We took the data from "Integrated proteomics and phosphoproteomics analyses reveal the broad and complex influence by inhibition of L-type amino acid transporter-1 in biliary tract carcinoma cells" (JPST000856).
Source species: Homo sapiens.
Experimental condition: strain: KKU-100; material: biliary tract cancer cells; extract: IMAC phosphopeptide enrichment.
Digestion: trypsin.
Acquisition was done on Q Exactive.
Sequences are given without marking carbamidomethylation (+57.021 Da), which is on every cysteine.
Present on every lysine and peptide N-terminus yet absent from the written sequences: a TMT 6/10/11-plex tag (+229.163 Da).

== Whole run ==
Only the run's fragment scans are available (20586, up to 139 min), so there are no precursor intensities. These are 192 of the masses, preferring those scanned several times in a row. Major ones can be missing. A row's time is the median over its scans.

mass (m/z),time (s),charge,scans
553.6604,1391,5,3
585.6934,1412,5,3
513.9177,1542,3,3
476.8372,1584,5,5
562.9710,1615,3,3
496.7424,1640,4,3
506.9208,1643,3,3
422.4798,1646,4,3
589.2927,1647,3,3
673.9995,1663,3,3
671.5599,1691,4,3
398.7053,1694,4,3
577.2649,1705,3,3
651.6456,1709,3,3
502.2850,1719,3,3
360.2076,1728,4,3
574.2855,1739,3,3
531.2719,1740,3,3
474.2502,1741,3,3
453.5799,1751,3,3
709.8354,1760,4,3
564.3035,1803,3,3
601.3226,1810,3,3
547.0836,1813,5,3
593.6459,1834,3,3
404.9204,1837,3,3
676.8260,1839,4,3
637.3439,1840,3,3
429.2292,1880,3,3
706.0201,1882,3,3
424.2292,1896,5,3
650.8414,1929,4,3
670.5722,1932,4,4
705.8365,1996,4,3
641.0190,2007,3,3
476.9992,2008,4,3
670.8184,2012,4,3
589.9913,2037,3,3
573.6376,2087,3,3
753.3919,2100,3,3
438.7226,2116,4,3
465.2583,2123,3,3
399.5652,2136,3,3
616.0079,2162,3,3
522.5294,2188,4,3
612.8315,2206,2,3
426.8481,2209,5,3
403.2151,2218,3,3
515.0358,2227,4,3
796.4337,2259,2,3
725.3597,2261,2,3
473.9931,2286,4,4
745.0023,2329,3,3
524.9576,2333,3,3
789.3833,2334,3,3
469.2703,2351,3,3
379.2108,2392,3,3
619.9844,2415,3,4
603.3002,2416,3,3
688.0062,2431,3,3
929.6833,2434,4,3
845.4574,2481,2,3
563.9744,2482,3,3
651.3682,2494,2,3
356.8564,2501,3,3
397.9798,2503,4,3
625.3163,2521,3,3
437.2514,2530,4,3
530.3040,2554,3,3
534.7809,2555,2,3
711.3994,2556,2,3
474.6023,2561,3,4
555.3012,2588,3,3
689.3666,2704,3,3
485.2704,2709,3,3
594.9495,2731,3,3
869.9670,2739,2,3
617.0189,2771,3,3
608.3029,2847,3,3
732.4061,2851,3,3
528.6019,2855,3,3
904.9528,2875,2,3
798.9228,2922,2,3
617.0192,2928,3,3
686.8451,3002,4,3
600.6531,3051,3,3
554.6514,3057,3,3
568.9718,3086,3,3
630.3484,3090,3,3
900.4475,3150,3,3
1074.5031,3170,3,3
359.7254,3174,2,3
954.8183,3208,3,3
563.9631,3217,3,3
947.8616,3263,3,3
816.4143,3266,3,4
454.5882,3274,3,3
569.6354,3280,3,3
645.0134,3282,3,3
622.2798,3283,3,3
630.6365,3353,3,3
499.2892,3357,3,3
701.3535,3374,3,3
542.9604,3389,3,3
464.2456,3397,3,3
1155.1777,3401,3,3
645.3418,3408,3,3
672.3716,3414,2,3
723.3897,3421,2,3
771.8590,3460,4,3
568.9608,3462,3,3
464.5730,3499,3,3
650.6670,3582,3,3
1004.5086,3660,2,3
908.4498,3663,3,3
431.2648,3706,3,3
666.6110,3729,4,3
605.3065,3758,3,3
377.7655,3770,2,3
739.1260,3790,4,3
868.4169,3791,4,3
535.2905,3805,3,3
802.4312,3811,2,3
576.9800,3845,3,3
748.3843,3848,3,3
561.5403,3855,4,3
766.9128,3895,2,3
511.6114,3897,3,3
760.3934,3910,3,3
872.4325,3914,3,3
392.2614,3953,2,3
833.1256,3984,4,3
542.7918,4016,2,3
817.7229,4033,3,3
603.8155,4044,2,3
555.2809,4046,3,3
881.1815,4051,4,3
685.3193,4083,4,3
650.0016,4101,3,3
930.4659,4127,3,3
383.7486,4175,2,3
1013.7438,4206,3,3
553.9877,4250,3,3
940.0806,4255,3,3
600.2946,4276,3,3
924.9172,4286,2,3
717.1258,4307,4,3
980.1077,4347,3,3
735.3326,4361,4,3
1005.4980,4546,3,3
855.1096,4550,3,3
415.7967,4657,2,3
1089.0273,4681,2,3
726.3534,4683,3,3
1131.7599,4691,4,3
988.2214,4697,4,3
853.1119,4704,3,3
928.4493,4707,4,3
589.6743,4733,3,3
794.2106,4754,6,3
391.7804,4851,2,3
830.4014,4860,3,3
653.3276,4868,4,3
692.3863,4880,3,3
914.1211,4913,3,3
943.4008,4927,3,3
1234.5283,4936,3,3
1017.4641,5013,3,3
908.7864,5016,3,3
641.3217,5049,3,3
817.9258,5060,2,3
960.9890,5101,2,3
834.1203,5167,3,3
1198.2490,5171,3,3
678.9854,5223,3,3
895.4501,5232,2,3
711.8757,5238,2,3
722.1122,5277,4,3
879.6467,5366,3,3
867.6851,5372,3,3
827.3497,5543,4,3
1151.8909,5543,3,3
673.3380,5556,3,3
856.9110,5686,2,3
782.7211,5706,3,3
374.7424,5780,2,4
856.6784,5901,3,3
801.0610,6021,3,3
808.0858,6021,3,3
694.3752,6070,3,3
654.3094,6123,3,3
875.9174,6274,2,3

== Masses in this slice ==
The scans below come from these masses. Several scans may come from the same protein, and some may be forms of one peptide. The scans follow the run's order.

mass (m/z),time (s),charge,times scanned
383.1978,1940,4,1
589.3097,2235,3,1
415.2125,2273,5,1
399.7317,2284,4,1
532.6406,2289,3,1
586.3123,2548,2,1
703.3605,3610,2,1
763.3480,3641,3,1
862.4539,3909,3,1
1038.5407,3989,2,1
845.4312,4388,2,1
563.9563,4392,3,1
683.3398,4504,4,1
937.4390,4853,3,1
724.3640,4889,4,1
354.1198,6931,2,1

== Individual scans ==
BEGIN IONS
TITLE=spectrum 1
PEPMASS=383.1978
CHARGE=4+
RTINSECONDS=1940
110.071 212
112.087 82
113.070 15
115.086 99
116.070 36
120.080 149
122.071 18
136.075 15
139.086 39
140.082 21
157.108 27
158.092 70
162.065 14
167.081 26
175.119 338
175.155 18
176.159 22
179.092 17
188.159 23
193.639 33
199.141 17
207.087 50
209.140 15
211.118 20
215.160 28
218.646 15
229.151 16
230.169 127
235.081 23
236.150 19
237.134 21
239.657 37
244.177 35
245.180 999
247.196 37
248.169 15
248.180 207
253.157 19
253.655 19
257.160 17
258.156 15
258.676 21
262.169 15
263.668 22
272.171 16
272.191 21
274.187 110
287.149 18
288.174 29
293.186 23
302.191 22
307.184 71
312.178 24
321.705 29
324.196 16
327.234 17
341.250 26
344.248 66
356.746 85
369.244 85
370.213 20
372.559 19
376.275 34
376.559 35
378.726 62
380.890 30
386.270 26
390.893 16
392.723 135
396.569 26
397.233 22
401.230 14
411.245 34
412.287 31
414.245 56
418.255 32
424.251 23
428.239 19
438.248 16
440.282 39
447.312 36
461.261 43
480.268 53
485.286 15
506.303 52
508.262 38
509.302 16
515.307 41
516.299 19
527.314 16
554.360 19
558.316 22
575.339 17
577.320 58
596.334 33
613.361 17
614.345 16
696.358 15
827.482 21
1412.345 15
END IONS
Leading candidate: RHFNAPS(+79.97)HVR (secure)
Source protein: Ribosomal protein uL24-like (RPL26L1, Q9UNX3)
Peak identities: immonium H 110.07; immonium R-NH3 112.09; immonium F 120.08; y1-H2O 157.11; y1-NH3 158.09; y1 175.12; b1(2+) 193.64; cleaved tag 230.17; b2-NH3(2+) 253.66; y2-NH3 257.16; b2(2+) 262.17; y2 274.19; b1 386.27; b4(2+) 392.72; y3 411.25; b5(2+) 428.24; y4-H3PO4 480.27; b2-NH3 506.30; y5-H3PO4 577.32

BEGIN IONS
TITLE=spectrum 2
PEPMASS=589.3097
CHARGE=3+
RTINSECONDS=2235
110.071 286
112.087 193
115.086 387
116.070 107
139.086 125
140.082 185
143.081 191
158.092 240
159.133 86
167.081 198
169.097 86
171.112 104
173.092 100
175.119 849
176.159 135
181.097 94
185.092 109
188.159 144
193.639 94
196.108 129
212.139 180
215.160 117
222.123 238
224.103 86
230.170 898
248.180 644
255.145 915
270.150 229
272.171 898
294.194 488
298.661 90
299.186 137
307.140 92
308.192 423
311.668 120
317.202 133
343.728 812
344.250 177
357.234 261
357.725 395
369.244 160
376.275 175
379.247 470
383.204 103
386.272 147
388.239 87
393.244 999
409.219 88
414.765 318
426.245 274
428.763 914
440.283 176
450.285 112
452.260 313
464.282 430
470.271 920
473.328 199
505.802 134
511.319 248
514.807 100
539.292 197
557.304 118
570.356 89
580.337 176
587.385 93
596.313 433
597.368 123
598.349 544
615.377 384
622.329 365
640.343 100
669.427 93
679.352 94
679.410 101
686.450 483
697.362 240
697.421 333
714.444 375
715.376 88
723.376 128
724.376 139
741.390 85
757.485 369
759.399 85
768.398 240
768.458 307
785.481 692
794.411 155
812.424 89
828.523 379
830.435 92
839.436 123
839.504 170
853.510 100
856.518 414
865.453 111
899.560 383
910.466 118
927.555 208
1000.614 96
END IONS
Leading candidate: RAASVAAATTS(+79.97)PTPR (favoured) / RAASVAAATT(+79.97)SPTPR (outside chance) / RAASVAAATTSPT(+79.97)PR (outside chance)
The site of the modification is ambiguous.
Source protein: Zinc finger protein 652 (ZNF652, Q9Y2D9)
Peak identities under the best match: immonium R-NH3 112.09; int(AA-CO) 115.09; int(AA) 143.08; y1-NH3 158.09; int(VA) 171.11; int(AT) 173.09; y1 175.12; b1(2+) 193.64; cleaved tag 230.17; y2-NH3 255.15; y5-H3PO4(2+) 270.15; y2 272.17; b4-H2O(2+) 299.19; b4(2+) 308.19; b5(2+) 357.73; b1 386.27; b6(2+) 393.24; b7(2+) 428.76; b2-NH3 440.28; y4-H2O 452.26; b8(2+) 464.28; y4 470.27; b9-H2O(2+) 505.80; b3-NH3 511.32; b9(2+) 514.81; y5-H3PO4 539.29; a4 587.39; b4-H2O 597.37; b4-NH3 598.35; b4 615.38; y6-H3PO4 640.34; a5 686.45; b5-NH3 697.42; b5 714.44; y7-H3PO4 741.39; a6 757.49; b6-NH3 768.46; b6 785.48; y8-H3PO4 812.42; a7 828.52; b7 856.52; a8 899.56; b8 927.56

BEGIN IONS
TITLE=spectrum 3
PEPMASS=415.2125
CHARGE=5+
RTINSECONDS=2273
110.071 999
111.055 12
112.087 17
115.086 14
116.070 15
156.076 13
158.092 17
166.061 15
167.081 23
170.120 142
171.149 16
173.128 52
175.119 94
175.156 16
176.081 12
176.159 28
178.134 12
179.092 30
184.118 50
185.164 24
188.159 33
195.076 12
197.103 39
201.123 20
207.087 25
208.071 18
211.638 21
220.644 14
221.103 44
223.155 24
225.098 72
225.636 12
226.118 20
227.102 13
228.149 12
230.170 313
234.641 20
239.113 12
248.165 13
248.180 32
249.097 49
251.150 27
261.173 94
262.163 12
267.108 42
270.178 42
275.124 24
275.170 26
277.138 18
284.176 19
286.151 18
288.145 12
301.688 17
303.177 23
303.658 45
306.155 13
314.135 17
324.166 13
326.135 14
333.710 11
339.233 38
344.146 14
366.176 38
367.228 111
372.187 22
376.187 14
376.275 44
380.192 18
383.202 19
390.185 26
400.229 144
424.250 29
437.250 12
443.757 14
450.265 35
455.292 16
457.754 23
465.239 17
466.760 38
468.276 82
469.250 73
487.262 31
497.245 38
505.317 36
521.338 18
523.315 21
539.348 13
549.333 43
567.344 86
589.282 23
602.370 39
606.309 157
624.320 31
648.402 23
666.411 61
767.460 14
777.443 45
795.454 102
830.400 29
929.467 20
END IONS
Leading candidate: HTVVEHLVSHHS(+79.97)PQR (secure)
Source protein: Zinc finger protein 362 (ZNF362, Q5T0B9)
Peak identities: immonium H 110.07; immonium R-NH3 112.09; y1-NH3 158.09; int(TV-CO) 173.13; y1 175.12; b1(2+) 184.12; int(SH-CO) 197.10; int(TV) 201.12; int(SH-H2O) 207.09; int(HL-CO) 223.16; int(SH) 225.10; b2-H2O(2+) 225.64; int(PQ) 226.12; cleaved tag 230.17; b2(2+) 234.64; int(EH-CO) 239.11; int(EH-H2O) 249.10; int(HL) 251.15; int(EH) 267.11; int(HH) 275.12; b3-H2O(2+) 275.17; b3(2+) 284.18; y2-NH3 286.15; y2 303.18; y5-H3PO4(2+) 303.66; int(VSH-H2O) 306.16; int(VSH) 324.17; b4(2+) 333.71; a1 339.23; int(VEH) 366.18; b1 367.23; y6-H3PO4(2+) 372.19; int(EHL) 380.19; y3-NH3 383.20; y3 400.23; int(HLVS) 437.25; b2-H2O 450.27; b6-H2O(2+) 457.75; y8-H3PO4(2+) 465.24; b6(2+) 466.76; b2 468.28; y4-H3PO4 469.25; a3 539.35; b3-H2O 549.33; b3 567.34; y5-H3PO4 606.31; b4-H2O 648.40; b4 666.41; a5 767.46; b5-H2O 777.44; b5 795.45; y7-H3PO4 830.40; y8-H3PO4 929.47

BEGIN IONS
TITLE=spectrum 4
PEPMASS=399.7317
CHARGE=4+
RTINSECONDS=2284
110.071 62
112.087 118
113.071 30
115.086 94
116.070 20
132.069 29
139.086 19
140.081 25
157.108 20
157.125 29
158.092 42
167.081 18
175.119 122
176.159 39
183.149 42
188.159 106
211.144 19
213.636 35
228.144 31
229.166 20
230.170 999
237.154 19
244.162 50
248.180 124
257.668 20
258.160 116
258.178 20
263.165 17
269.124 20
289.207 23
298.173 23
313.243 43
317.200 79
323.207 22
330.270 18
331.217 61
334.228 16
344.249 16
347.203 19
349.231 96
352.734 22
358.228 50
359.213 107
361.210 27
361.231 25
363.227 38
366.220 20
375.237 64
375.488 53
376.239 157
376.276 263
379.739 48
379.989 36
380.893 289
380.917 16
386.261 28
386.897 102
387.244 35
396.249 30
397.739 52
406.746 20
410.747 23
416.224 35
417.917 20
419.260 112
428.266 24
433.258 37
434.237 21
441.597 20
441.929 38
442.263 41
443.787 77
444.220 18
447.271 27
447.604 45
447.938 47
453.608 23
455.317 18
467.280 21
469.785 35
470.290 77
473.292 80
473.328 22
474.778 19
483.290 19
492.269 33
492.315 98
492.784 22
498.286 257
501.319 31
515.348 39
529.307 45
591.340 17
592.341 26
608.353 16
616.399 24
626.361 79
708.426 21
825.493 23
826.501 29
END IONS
Leading candidate: ERPLS(+79.97)ATRK (secure)
Source protein: Katanin-interacting protein (KATNIP, O60303)
Peak identities: immonium R-NH3 112.09; cleaved tag 230.17; b2(2+) 258.16; y2-NH3(2+) 258.18; b3-NH3(2+) 298.17; a1 331.22; y4(2+) 352.73; b1 359.21; b4(2+) 363.23; precursor-H3PO4(4+) 375.24; precursor-H3PO4(4+) M+1 375.49; y1 376.28; y5-H3PO4(2+) 387.24; b5-H3PO4(2+) 397.74; b6-H3PO4(2+) 433.26; y6-H3PO4(2+) 443.79; y7-H3PO4(2+) 492.32; b2-NH3 498.29; y2-NH3 515.35; y3-NH3 616.40; b4-NH3 708.43

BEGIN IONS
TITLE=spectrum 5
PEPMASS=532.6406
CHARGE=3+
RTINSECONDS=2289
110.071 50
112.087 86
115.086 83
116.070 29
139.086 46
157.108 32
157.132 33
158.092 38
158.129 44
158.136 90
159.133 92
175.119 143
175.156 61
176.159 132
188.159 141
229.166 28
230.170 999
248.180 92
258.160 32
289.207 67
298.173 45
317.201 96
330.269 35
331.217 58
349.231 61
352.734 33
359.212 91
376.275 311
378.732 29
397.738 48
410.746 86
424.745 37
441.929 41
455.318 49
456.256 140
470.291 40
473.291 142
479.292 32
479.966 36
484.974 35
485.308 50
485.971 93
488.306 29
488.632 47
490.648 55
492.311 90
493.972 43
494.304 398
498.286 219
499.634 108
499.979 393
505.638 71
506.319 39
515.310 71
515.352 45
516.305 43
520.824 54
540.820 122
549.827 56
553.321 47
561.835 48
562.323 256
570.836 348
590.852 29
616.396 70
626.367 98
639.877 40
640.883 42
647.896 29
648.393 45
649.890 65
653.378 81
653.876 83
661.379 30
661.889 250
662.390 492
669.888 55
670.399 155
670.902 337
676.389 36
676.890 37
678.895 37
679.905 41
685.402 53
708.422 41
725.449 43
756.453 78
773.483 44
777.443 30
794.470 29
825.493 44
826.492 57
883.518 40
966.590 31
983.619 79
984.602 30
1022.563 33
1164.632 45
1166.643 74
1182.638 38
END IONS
Same neutral mass as scan 4, in a different charge state and at about the same time. Shared peaks include that scan's b1, b2(2+), y1 and y4(2+).
Leading candidate: ERPLS(+79.97)ATRK (probable)
Source protein: Katanin-interacting protein (KATNIP, O60303)
Peak identities: immonium R-NH3 112.09; cleaved tag 230.17; b2(2+) 258.16; b3-NH3(2+) 298.17; a1 331.22; y4(2+) 352.73; b1 359.21; y1 376.28; b5-H3PO4(2+) 397.74; y7-H3PO4(2+) 492.31; b2-NH3 498.29; precursor-H3PO4(3+) 499.98; b2 515.31; y2-NH3 515.35; b8-H3PO4(2+) 561.84; y3-NH3 616.40; b4-NH3 708.42; b4 725.45; y5-H3PO4 773.48; b5-H3PO4 794.47; y7-H3PO4 983.62

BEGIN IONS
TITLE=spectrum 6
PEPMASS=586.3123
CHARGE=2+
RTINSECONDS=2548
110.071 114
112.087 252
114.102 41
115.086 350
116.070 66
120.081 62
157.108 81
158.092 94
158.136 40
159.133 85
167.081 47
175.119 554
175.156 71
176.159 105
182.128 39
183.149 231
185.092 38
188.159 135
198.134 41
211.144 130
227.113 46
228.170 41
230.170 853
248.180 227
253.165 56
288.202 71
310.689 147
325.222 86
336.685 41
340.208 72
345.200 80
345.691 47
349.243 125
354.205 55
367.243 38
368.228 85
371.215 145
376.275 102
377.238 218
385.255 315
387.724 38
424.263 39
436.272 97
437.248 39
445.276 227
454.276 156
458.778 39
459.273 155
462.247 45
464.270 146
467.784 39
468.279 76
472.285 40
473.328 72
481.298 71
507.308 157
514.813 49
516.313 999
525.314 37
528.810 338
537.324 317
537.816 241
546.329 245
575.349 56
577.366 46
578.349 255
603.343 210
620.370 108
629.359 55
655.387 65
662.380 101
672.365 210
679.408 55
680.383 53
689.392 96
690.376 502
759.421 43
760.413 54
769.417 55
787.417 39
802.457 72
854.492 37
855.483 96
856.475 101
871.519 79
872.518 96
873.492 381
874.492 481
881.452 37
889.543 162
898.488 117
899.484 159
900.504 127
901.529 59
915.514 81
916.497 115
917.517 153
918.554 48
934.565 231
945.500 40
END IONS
Leading candidate: FSRS(+79.97)PIR (secure)
Source protein: Protein SON (SON, P18583)
Peak identities: immonium R-NH3 112.09; immonium F 120.08; y1-H2O 157.11; y1-NH3 158.09; y1 175.12; cleaved tag 230.17; y2 288.20; b4-H3PO4(2+) 345.20; a1 349.24; y3-H2O 367.24; y3-NH3 368.23; b1 377.24; y3 385.26; a2 436.27; y4-H3PO4 454.28; b2 464.27; precursor-H3PO4(2+) 537.32; b3-NH3 603.34; b3 620.37; b4-H3PO4 689.39

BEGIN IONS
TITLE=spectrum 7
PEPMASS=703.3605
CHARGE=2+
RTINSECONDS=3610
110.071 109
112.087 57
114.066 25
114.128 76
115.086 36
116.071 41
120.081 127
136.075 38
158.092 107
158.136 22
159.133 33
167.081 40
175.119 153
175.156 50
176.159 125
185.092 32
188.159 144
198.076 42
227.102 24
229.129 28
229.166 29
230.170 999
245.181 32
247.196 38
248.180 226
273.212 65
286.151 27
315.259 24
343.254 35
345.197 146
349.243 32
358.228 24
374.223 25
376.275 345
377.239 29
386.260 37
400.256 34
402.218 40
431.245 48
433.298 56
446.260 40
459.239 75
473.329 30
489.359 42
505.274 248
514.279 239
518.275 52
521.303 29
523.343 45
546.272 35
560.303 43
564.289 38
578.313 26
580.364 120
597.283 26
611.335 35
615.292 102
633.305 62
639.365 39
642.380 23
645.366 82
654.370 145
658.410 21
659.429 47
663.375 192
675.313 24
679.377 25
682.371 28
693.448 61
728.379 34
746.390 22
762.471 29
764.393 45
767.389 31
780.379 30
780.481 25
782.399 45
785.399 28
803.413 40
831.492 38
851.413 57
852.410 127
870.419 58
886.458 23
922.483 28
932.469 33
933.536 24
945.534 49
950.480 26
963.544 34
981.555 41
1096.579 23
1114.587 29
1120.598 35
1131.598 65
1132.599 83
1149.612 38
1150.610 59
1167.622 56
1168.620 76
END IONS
Leading candidate: DGGSS(+79.97)LGFK (favoured) / DGGS(+79.97)SLGFK (outside chance)
The site of the modification is ambiguous.
Source protein: Insulin receptor (INSR, P06213)
Peak identities under the best match: immonium F 120.08; cleaved tag 230.17; b1 345.20; a2 374.22; y1 376.28; b2 402.22; a3 431.25; b3 459.24; a4 518.28; y2 523.34; b4 546.27; y3 580.36; b5-H3PO4 615.29; precursor-H3PO4(2+) 654.37; y4 693.45; b6-H3PO4 728.38; y5-H3PO4 762.47; b7-H3PO4 785.40; b8-H3PO4 932.47; y8-H3PO4 963.54

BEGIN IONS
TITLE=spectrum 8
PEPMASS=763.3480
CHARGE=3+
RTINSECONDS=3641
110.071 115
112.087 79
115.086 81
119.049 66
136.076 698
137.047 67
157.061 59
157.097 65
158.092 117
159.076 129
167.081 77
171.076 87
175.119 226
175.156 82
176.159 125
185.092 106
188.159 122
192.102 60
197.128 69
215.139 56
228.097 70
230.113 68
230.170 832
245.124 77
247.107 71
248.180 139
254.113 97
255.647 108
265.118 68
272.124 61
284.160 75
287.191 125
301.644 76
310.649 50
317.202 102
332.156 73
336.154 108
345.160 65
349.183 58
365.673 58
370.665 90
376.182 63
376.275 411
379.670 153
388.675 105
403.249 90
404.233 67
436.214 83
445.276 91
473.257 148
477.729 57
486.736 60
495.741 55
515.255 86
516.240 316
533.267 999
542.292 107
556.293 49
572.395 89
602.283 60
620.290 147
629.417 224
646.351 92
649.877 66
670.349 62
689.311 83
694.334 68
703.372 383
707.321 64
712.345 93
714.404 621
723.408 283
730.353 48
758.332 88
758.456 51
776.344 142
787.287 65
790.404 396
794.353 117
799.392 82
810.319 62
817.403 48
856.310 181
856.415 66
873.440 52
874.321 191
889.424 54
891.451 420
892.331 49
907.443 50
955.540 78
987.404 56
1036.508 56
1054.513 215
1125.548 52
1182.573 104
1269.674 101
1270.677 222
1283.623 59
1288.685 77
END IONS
Leading candidate: SSS(+79.97)M(+15.99)SSLTGAYTSGIPSSSR (probable) / SS(+79.97)SM(+15.99)SSLTGAYTSGIPSSSR (outside chance)
The site of the modification is ambiguous.
Source protein: Nuclear envelope pore membrane protein POM 121C (POM121C, A8CG34)
Peak identities under the best match: immonium R-NH3 112.09; immonium Y 136.08; int(PS-CO) 157.10; y1-NH3 158.09; int(TG) 159.08; int(PS-H2O) 167.08; y1 175.12; int(PS) 185.09; int(LT-H2O) 197.13; int(LT) 215.14; int(TGA) 230.11; cleaved tag 230.17; y2-NH3 245.12; int(YT-H2O) 247.11; int(PSS-H2O) 254.11; int(YT) 265.12; int(PSS) 272.12; b1 317.20; y3-NH3 332.16; int(AYT) 336.15; y3 349.18; b2 404.23; y4 436.21; b3-H3PO4 473.26; y5-H2O 515.26; y5-NH3 516.24; y5 533.27; b4-H3PO4 620.29; y6 646.35; y7 703.37; b5-H3PO4 707.32; b5-H2O 787.29; y8 790.40; b6-H3PO4 794.35; y9-H2O 873.44; b6-H2O 874.32; y9 891.45; b6 892.33; b7-H3PO4 907.44; b7-H2O 987.40; y10-H2O 1036.51; y10 1054.51; y11 1125.55; y12 1182.57; y13 1283.62

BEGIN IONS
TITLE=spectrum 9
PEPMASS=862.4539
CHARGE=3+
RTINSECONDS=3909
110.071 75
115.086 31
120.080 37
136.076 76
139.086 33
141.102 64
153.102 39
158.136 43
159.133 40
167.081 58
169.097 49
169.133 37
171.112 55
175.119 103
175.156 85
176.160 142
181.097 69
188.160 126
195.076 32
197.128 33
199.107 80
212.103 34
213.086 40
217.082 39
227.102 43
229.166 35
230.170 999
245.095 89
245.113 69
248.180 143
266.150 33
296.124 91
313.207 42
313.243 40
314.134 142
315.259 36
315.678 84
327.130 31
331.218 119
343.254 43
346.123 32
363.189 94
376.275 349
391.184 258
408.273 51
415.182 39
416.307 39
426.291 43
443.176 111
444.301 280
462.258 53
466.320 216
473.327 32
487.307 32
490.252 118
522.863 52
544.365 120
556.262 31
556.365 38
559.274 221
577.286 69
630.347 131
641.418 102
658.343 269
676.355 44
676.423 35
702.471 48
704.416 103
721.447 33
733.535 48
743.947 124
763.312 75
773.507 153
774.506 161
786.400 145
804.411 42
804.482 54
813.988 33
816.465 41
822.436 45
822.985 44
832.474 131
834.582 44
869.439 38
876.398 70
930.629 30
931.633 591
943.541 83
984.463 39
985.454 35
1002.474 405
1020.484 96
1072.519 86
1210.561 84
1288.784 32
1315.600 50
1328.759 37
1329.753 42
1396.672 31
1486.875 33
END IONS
Leading candidate: CVSVQT(+79.97)DPTDEIPTKK (favoured) / CVS(+79.97)VQTDPTDEIPTKK (outside chance)
The site of the modification is ambiguous.
Source protein: Protein SON (SON, P18583)
Peak identities under the best match: cleaved tag 230.17; y1 376.28; y4(2+) 466.32; y5(2+) 522.86; y2 733.54; y9(2+) 743.95; b5-NH3 786.40; y3 834.58; y4 931.63; y7 1288.78; y9 1486.88

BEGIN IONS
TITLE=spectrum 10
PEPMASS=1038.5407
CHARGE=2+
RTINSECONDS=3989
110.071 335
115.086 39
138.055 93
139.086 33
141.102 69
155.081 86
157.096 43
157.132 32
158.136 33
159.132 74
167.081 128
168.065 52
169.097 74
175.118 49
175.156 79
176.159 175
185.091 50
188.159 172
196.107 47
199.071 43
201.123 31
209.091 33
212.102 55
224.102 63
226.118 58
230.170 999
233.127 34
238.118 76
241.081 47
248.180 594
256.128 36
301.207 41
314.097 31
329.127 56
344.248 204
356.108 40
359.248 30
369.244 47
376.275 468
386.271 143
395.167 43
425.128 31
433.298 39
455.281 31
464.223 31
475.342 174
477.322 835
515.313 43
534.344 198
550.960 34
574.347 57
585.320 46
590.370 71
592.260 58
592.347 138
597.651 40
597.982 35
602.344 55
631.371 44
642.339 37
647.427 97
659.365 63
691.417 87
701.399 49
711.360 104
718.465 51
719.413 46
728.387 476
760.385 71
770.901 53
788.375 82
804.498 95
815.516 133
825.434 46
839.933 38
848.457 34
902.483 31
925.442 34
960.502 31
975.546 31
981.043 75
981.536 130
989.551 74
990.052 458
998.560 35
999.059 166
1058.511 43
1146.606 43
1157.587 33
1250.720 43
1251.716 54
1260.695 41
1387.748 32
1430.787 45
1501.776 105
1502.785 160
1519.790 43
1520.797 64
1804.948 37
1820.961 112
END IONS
Leading candidate: RESGS(+79.97)PYSVLVDTK (secure)
Source protein: Zinc finger protein 652 (ZNF652, Q9Y2D9)
Peak identities: cleaved tag 230.17; y1-NH3 359.25; y1 376.28; b1 386.27; y2 477.32; b2 515.31; a3 574.35; b3-NH3 585.32; y3 592.35; b3 602.34; a4 631.37; b4-NH3 642.34; b4 659.37; y4 691.42; b5-H3PO4 728.39; y5 804.50; b6-H3PO4 825.43; precursor-H3PO4(2+) 989.55; y9 1250.72; y9 M+1 1251.72; b12-H3PO4 1501.78; b12-H3PO4 M+1 1502.79

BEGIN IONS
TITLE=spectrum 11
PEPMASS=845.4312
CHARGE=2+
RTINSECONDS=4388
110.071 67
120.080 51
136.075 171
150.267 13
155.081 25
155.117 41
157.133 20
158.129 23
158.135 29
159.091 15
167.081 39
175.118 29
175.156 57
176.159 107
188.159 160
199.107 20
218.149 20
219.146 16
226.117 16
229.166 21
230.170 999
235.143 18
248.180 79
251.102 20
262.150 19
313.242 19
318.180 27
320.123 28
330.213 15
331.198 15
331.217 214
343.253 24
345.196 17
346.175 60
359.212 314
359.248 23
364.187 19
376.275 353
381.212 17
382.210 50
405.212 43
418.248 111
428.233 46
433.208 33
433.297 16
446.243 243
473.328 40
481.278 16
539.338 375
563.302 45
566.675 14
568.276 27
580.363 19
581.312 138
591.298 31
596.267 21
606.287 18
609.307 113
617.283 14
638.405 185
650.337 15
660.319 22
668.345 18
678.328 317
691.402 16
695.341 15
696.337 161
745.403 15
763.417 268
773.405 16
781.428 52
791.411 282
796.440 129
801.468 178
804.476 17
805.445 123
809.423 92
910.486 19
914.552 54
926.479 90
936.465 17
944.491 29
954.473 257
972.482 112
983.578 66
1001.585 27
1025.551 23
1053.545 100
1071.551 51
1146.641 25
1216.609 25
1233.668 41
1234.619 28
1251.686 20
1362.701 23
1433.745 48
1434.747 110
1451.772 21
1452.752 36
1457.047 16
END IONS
Leading candidate: ESYS(+79.97)IYVYK (secure)
Source protein: Histone H2B type 1-J (H2BC11, P06899) (or a close relative)
Peak identities: immonium Y 136.08; cleaved tag 230.17; int(SY) 251.10; a1 331.22; b1 359.21; y1-NH3 359.25; y1 376.28; a2 418.25; b2-H2O 428.23; b2 446.24; y2 539.34; a3 581.31; b3-H2O 591.30; b3 609.31; y3 638.41; b4-H3PO4 678.33; b5-H3PO4 791.41; precursor-H3PO4(2+) 796.44; y4 801.47; y5 914.55; b6-H3PO4 954.47; y6-H3PO4 983.58; b7-H3PO4 1053.55; y7-H3PO4 1146.64; b8-H3PO4 1216.61; y8-H3PO4 1233.67

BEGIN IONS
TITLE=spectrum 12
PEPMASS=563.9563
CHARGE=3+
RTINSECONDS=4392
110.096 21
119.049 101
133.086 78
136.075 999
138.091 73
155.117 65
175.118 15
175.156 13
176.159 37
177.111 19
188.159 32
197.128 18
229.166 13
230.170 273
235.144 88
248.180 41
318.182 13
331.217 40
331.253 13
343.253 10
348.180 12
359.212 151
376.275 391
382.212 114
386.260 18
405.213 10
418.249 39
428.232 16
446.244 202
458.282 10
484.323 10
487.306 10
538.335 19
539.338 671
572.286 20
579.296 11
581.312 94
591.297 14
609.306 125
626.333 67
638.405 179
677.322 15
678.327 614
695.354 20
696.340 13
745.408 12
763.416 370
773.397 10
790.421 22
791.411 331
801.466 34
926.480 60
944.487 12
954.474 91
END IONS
The same neutral mass as scan 11, in a different charge state and at about the same time. The peaks in common include that scan's b1, b2, b3, y1, y2, y3 and y4.
Leading candidate: ESYS(+79.97)IYVYK (probable) / ESYSIY(+79.97)VYK (outside chance)
The site of the modification is ambiguous.
Source protein: Histone H2B type 1-J (H2BC11, P06899) (or a close relative)
Peak identities under the best match: immonium Y 136.08; cleaved tag 230.17; a1 331.22; b1 359.21; y1 376.28; a2 418.25; b2-H2O 428.23; b2 446.24; y2 539.34; a3 581.31; b3-H2O 591.30; b3 609.31; y3 638.41; b4-H3PO4 678.33; b5-H3PO4 791.41; y4 801.47; b6-H3PO4 954.47

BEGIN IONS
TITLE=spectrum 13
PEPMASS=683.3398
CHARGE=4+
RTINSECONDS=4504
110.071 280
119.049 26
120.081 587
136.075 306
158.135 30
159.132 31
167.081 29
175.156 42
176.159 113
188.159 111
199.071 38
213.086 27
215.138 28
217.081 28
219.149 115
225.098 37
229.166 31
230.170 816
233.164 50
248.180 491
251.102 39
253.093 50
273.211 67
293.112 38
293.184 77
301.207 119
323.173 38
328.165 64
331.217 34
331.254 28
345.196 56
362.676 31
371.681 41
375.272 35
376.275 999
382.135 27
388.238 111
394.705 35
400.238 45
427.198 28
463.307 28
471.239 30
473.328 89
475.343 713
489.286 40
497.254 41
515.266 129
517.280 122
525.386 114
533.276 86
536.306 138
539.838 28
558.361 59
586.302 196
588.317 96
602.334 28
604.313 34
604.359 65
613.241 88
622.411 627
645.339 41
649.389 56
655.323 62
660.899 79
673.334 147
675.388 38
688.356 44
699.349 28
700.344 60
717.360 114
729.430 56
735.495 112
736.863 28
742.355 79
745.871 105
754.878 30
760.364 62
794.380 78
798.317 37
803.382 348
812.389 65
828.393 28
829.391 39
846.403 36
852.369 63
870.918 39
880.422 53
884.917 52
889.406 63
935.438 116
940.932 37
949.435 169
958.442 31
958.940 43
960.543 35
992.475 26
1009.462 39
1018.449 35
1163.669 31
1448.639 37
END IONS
Leading candidate: ASESS(+79.97)SEEKDDYEIFVK (uncertain) / ASESSS(+79.97)EEKDDYEIFVK (outside chance) / ASES(+79.97)SSEEKDDYEIFVK (outside chance)
The site of the modification is ambiguous.
Source protein: Protein SON (SON, P18583)
Peak identities under the best match: immonium F 120.08; immonium Y 136.08; int(SE-H2O) 199.07; int(SE) 217.08; cleaved tag 230.17; a1 273.21; int(YE) 293.11; b1 301.21; y1 376.28; b2 388.24; y2 475.34; a3 489.29; b3 517.28; b4-H2O 586.30; int(KDD) 588.32; int(EKD) 602.33; b4 604.31; y3 622.41; b5-H3PO4 673.33; b9-H3PO4(2+) 688.36; int(EKDD) 717.36; y4 735.50; b10-H3PO4(2+) 745.87; b6-H3PO4 760.36; b11-H3PO4(2+) 803.38; b11(2+) 852.37; b12-H3PO4(2+) 884.92; b7-H3PO4 889.41; b13-H3PO4(2+) 949.44; b8-H3PO4 1018.45

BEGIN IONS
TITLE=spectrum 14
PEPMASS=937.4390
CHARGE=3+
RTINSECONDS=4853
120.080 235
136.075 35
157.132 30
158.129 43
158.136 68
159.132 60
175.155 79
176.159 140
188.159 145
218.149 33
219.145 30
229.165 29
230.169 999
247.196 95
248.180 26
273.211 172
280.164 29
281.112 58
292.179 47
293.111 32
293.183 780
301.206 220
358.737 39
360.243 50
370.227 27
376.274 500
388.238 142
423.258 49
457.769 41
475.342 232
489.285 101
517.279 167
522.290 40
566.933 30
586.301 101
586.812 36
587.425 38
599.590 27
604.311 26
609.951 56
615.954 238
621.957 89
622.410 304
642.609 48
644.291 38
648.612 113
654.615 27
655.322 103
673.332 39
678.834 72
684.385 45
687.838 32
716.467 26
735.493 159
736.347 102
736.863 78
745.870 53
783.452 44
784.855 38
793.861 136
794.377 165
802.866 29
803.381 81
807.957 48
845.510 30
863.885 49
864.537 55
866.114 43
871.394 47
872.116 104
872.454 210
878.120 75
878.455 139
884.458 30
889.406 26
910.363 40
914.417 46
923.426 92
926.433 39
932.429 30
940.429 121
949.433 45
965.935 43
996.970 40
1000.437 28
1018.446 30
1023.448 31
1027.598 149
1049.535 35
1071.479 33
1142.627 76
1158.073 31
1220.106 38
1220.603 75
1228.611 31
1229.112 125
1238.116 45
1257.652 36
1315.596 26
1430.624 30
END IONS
Leading candidate: ASESS(+79.97)S(+79.97)EEKDDYEIFVK (favoured) / ASESS(+79.97)SEEKDDY(+79.97)EIFVK (outside chance) / ASESSS(+79.97)EEKDDY(+79.97)EIFVK (outside chance) / ASES(+79.97)SS(+79.97)EEKDDYEIFVK (outside chance)
The site of the modification is ambiguous.
Source protein: Protein SON (SON, P18583)
Peak identities under the best match: immonium F 120.08; immonium Y 136.08; cleaved tag 230.17; a1 273.21; b1 301.21; a2 360.24; b2-H2O 370.23; y1 376.27; b2 388.24; y2 475.34; a3 489.29; b3 517.28; b4-H2O 586.30; b4 604.31; y3 622.41; b5-H3PO4 673.33; y4 735.49; y9(2+) 807.96; y5 864.54; y6 1027.60; y7 1142.63; y8 1257.65

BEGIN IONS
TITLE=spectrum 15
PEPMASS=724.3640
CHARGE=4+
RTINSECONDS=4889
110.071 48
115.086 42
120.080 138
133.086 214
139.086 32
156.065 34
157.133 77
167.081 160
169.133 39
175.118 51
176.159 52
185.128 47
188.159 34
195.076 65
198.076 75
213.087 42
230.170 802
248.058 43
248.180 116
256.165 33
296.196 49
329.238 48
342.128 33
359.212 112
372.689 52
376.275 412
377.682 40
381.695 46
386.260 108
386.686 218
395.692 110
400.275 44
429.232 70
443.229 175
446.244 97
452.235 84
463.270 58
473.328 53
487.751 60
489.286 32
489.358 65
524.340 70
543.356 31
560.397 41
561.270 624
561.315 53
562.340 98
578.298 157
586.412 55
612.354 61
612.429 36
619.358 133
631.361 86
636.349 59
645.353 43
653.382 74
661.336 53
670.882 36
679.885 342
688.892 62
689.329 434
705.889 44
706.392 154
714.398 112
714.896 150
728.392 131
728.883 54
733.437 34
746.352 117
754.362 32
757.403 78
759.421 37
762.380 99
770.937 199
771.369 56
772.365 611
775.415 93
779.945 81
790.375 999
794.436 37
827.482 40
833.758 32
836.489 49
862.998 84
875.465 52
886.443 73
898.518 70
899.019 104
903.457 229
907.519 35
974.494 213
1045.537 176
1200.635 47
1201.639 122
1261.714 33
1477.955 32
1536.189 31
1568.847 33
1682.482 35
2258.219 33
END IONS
Leading candidate: ESDQTLAALLS(+79.97)PKES(+79.97)SGGEK (secure)
Source protein: Protein SON (SON, P18583)
Peak identities: int(LA-CO) 157.13; int(LA) 185.13; cleaved tag 230.17; int(LAA) 256.17; b1 359.21; y1 376.28; b2 446.24; b3 561.27; y3 562.34; y4 619.36; y8-H3PO4(2+) 631.36; a4 661.34; y9-H3PO4(2+) 679.89; b4 689.33; y5 706.39; a5 762.38; b5-H2O 772.37; y6-H3PO4 775.42; b5 790.38; a6 875.47; b6 903.46; b7 974.49; b8 1045.54; y8-H3PO4 1261.71

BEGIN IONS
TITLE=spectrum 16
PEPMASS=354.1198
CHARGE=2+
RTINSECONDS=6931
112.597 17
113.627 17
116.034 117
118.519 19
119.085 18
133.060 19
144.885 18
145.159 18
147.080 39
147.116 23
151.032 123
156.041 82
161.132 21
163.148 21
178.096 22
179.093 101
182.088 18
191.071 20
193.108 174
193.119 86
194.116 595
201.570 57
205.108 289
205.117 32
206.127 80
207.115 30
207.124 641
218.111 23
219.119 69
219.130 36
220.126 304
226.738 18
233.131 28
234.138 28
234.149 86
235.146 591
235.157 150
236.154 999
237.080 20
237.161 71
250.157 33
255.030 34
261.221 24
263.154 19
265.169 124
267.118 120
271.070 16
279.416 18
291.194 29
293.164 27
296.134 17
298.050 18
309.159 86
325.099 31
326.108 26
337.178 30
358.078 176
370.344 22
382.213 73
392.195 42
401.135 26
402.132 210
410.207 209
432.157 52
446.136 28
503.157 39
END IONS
Leading candidate: unassigned

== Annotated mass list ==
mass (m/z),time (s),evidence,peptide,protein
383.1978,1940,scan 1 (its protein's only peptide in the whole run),RHFNAPS(+79.97)HVR,RPL26L1 (rests on one peptide)
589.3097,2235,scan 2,RAASVAAATTS(+79.97)PTPR (site uncertain),ZNF652
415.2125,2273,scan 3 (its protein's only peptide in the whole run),HTVVEHLVSHHS(+79.97)PQR,ZNF362 (rests on one peptide)
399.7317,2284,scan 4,ERPLS(+79.97)ATRK,KATNIP
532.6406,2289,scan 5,ERPLS(+79.97)ATRK,KATNIP
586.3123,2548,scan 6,FSRS(+79.97)PIR,SON
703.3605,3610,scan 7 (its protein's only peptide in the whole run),DGGSS(+79.97)LGFK (site uncertain),INSR (rests on one peptide)
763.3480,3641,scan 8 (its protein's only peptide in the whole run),SSS(+79.97)M(+15.99)SSLTGAYTSGIPSSSR (site uncertain),POM121C (rests on one peptide)
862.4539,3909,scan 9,CVSVQT(+79.97)DPTDEIPTKK (site uncertain),SON
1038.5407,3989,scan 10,RESGS(+79.97)PYSVLVDTK,ZNF652
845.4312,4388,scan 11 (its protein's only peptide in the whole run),ESYS(+79.97)IYVYK,H2BC11 (or a close relative) (rests on one peptide)
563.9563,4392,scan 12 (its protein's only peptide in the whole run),ESYS(+79.97)IYVYK (site uncertain),H2BC11 (or a close relative) (rests on one peptide)
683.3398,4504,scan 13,ASESS(+79.97)SEEKDDYEIFVK (site uncertain),SON
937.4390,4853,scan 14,ASESS(+79.97)S(+79.97)EEKDDYEIFVK (site uncertain),SON
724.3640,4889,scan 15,ESDQTLAALLS(+79.97)PKES(+79.97)SGGEK,SON
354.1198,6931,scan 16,unassigned,-

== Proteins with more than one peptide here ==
- Scans 2 and 10: 2 peptides of Zinc finger protein 652 (ZNF652, Q9Y2D9). These scans cover residues 53-66 and 194-208 of its 606 residues.
- Scans 6, 9, 13, 14 and 15: 4 peptides of Protein SON (SON, P18583). These scans cover residues 92-107, 1687-1706, 1779-1795 and 2028-2034 of its 2426 residues.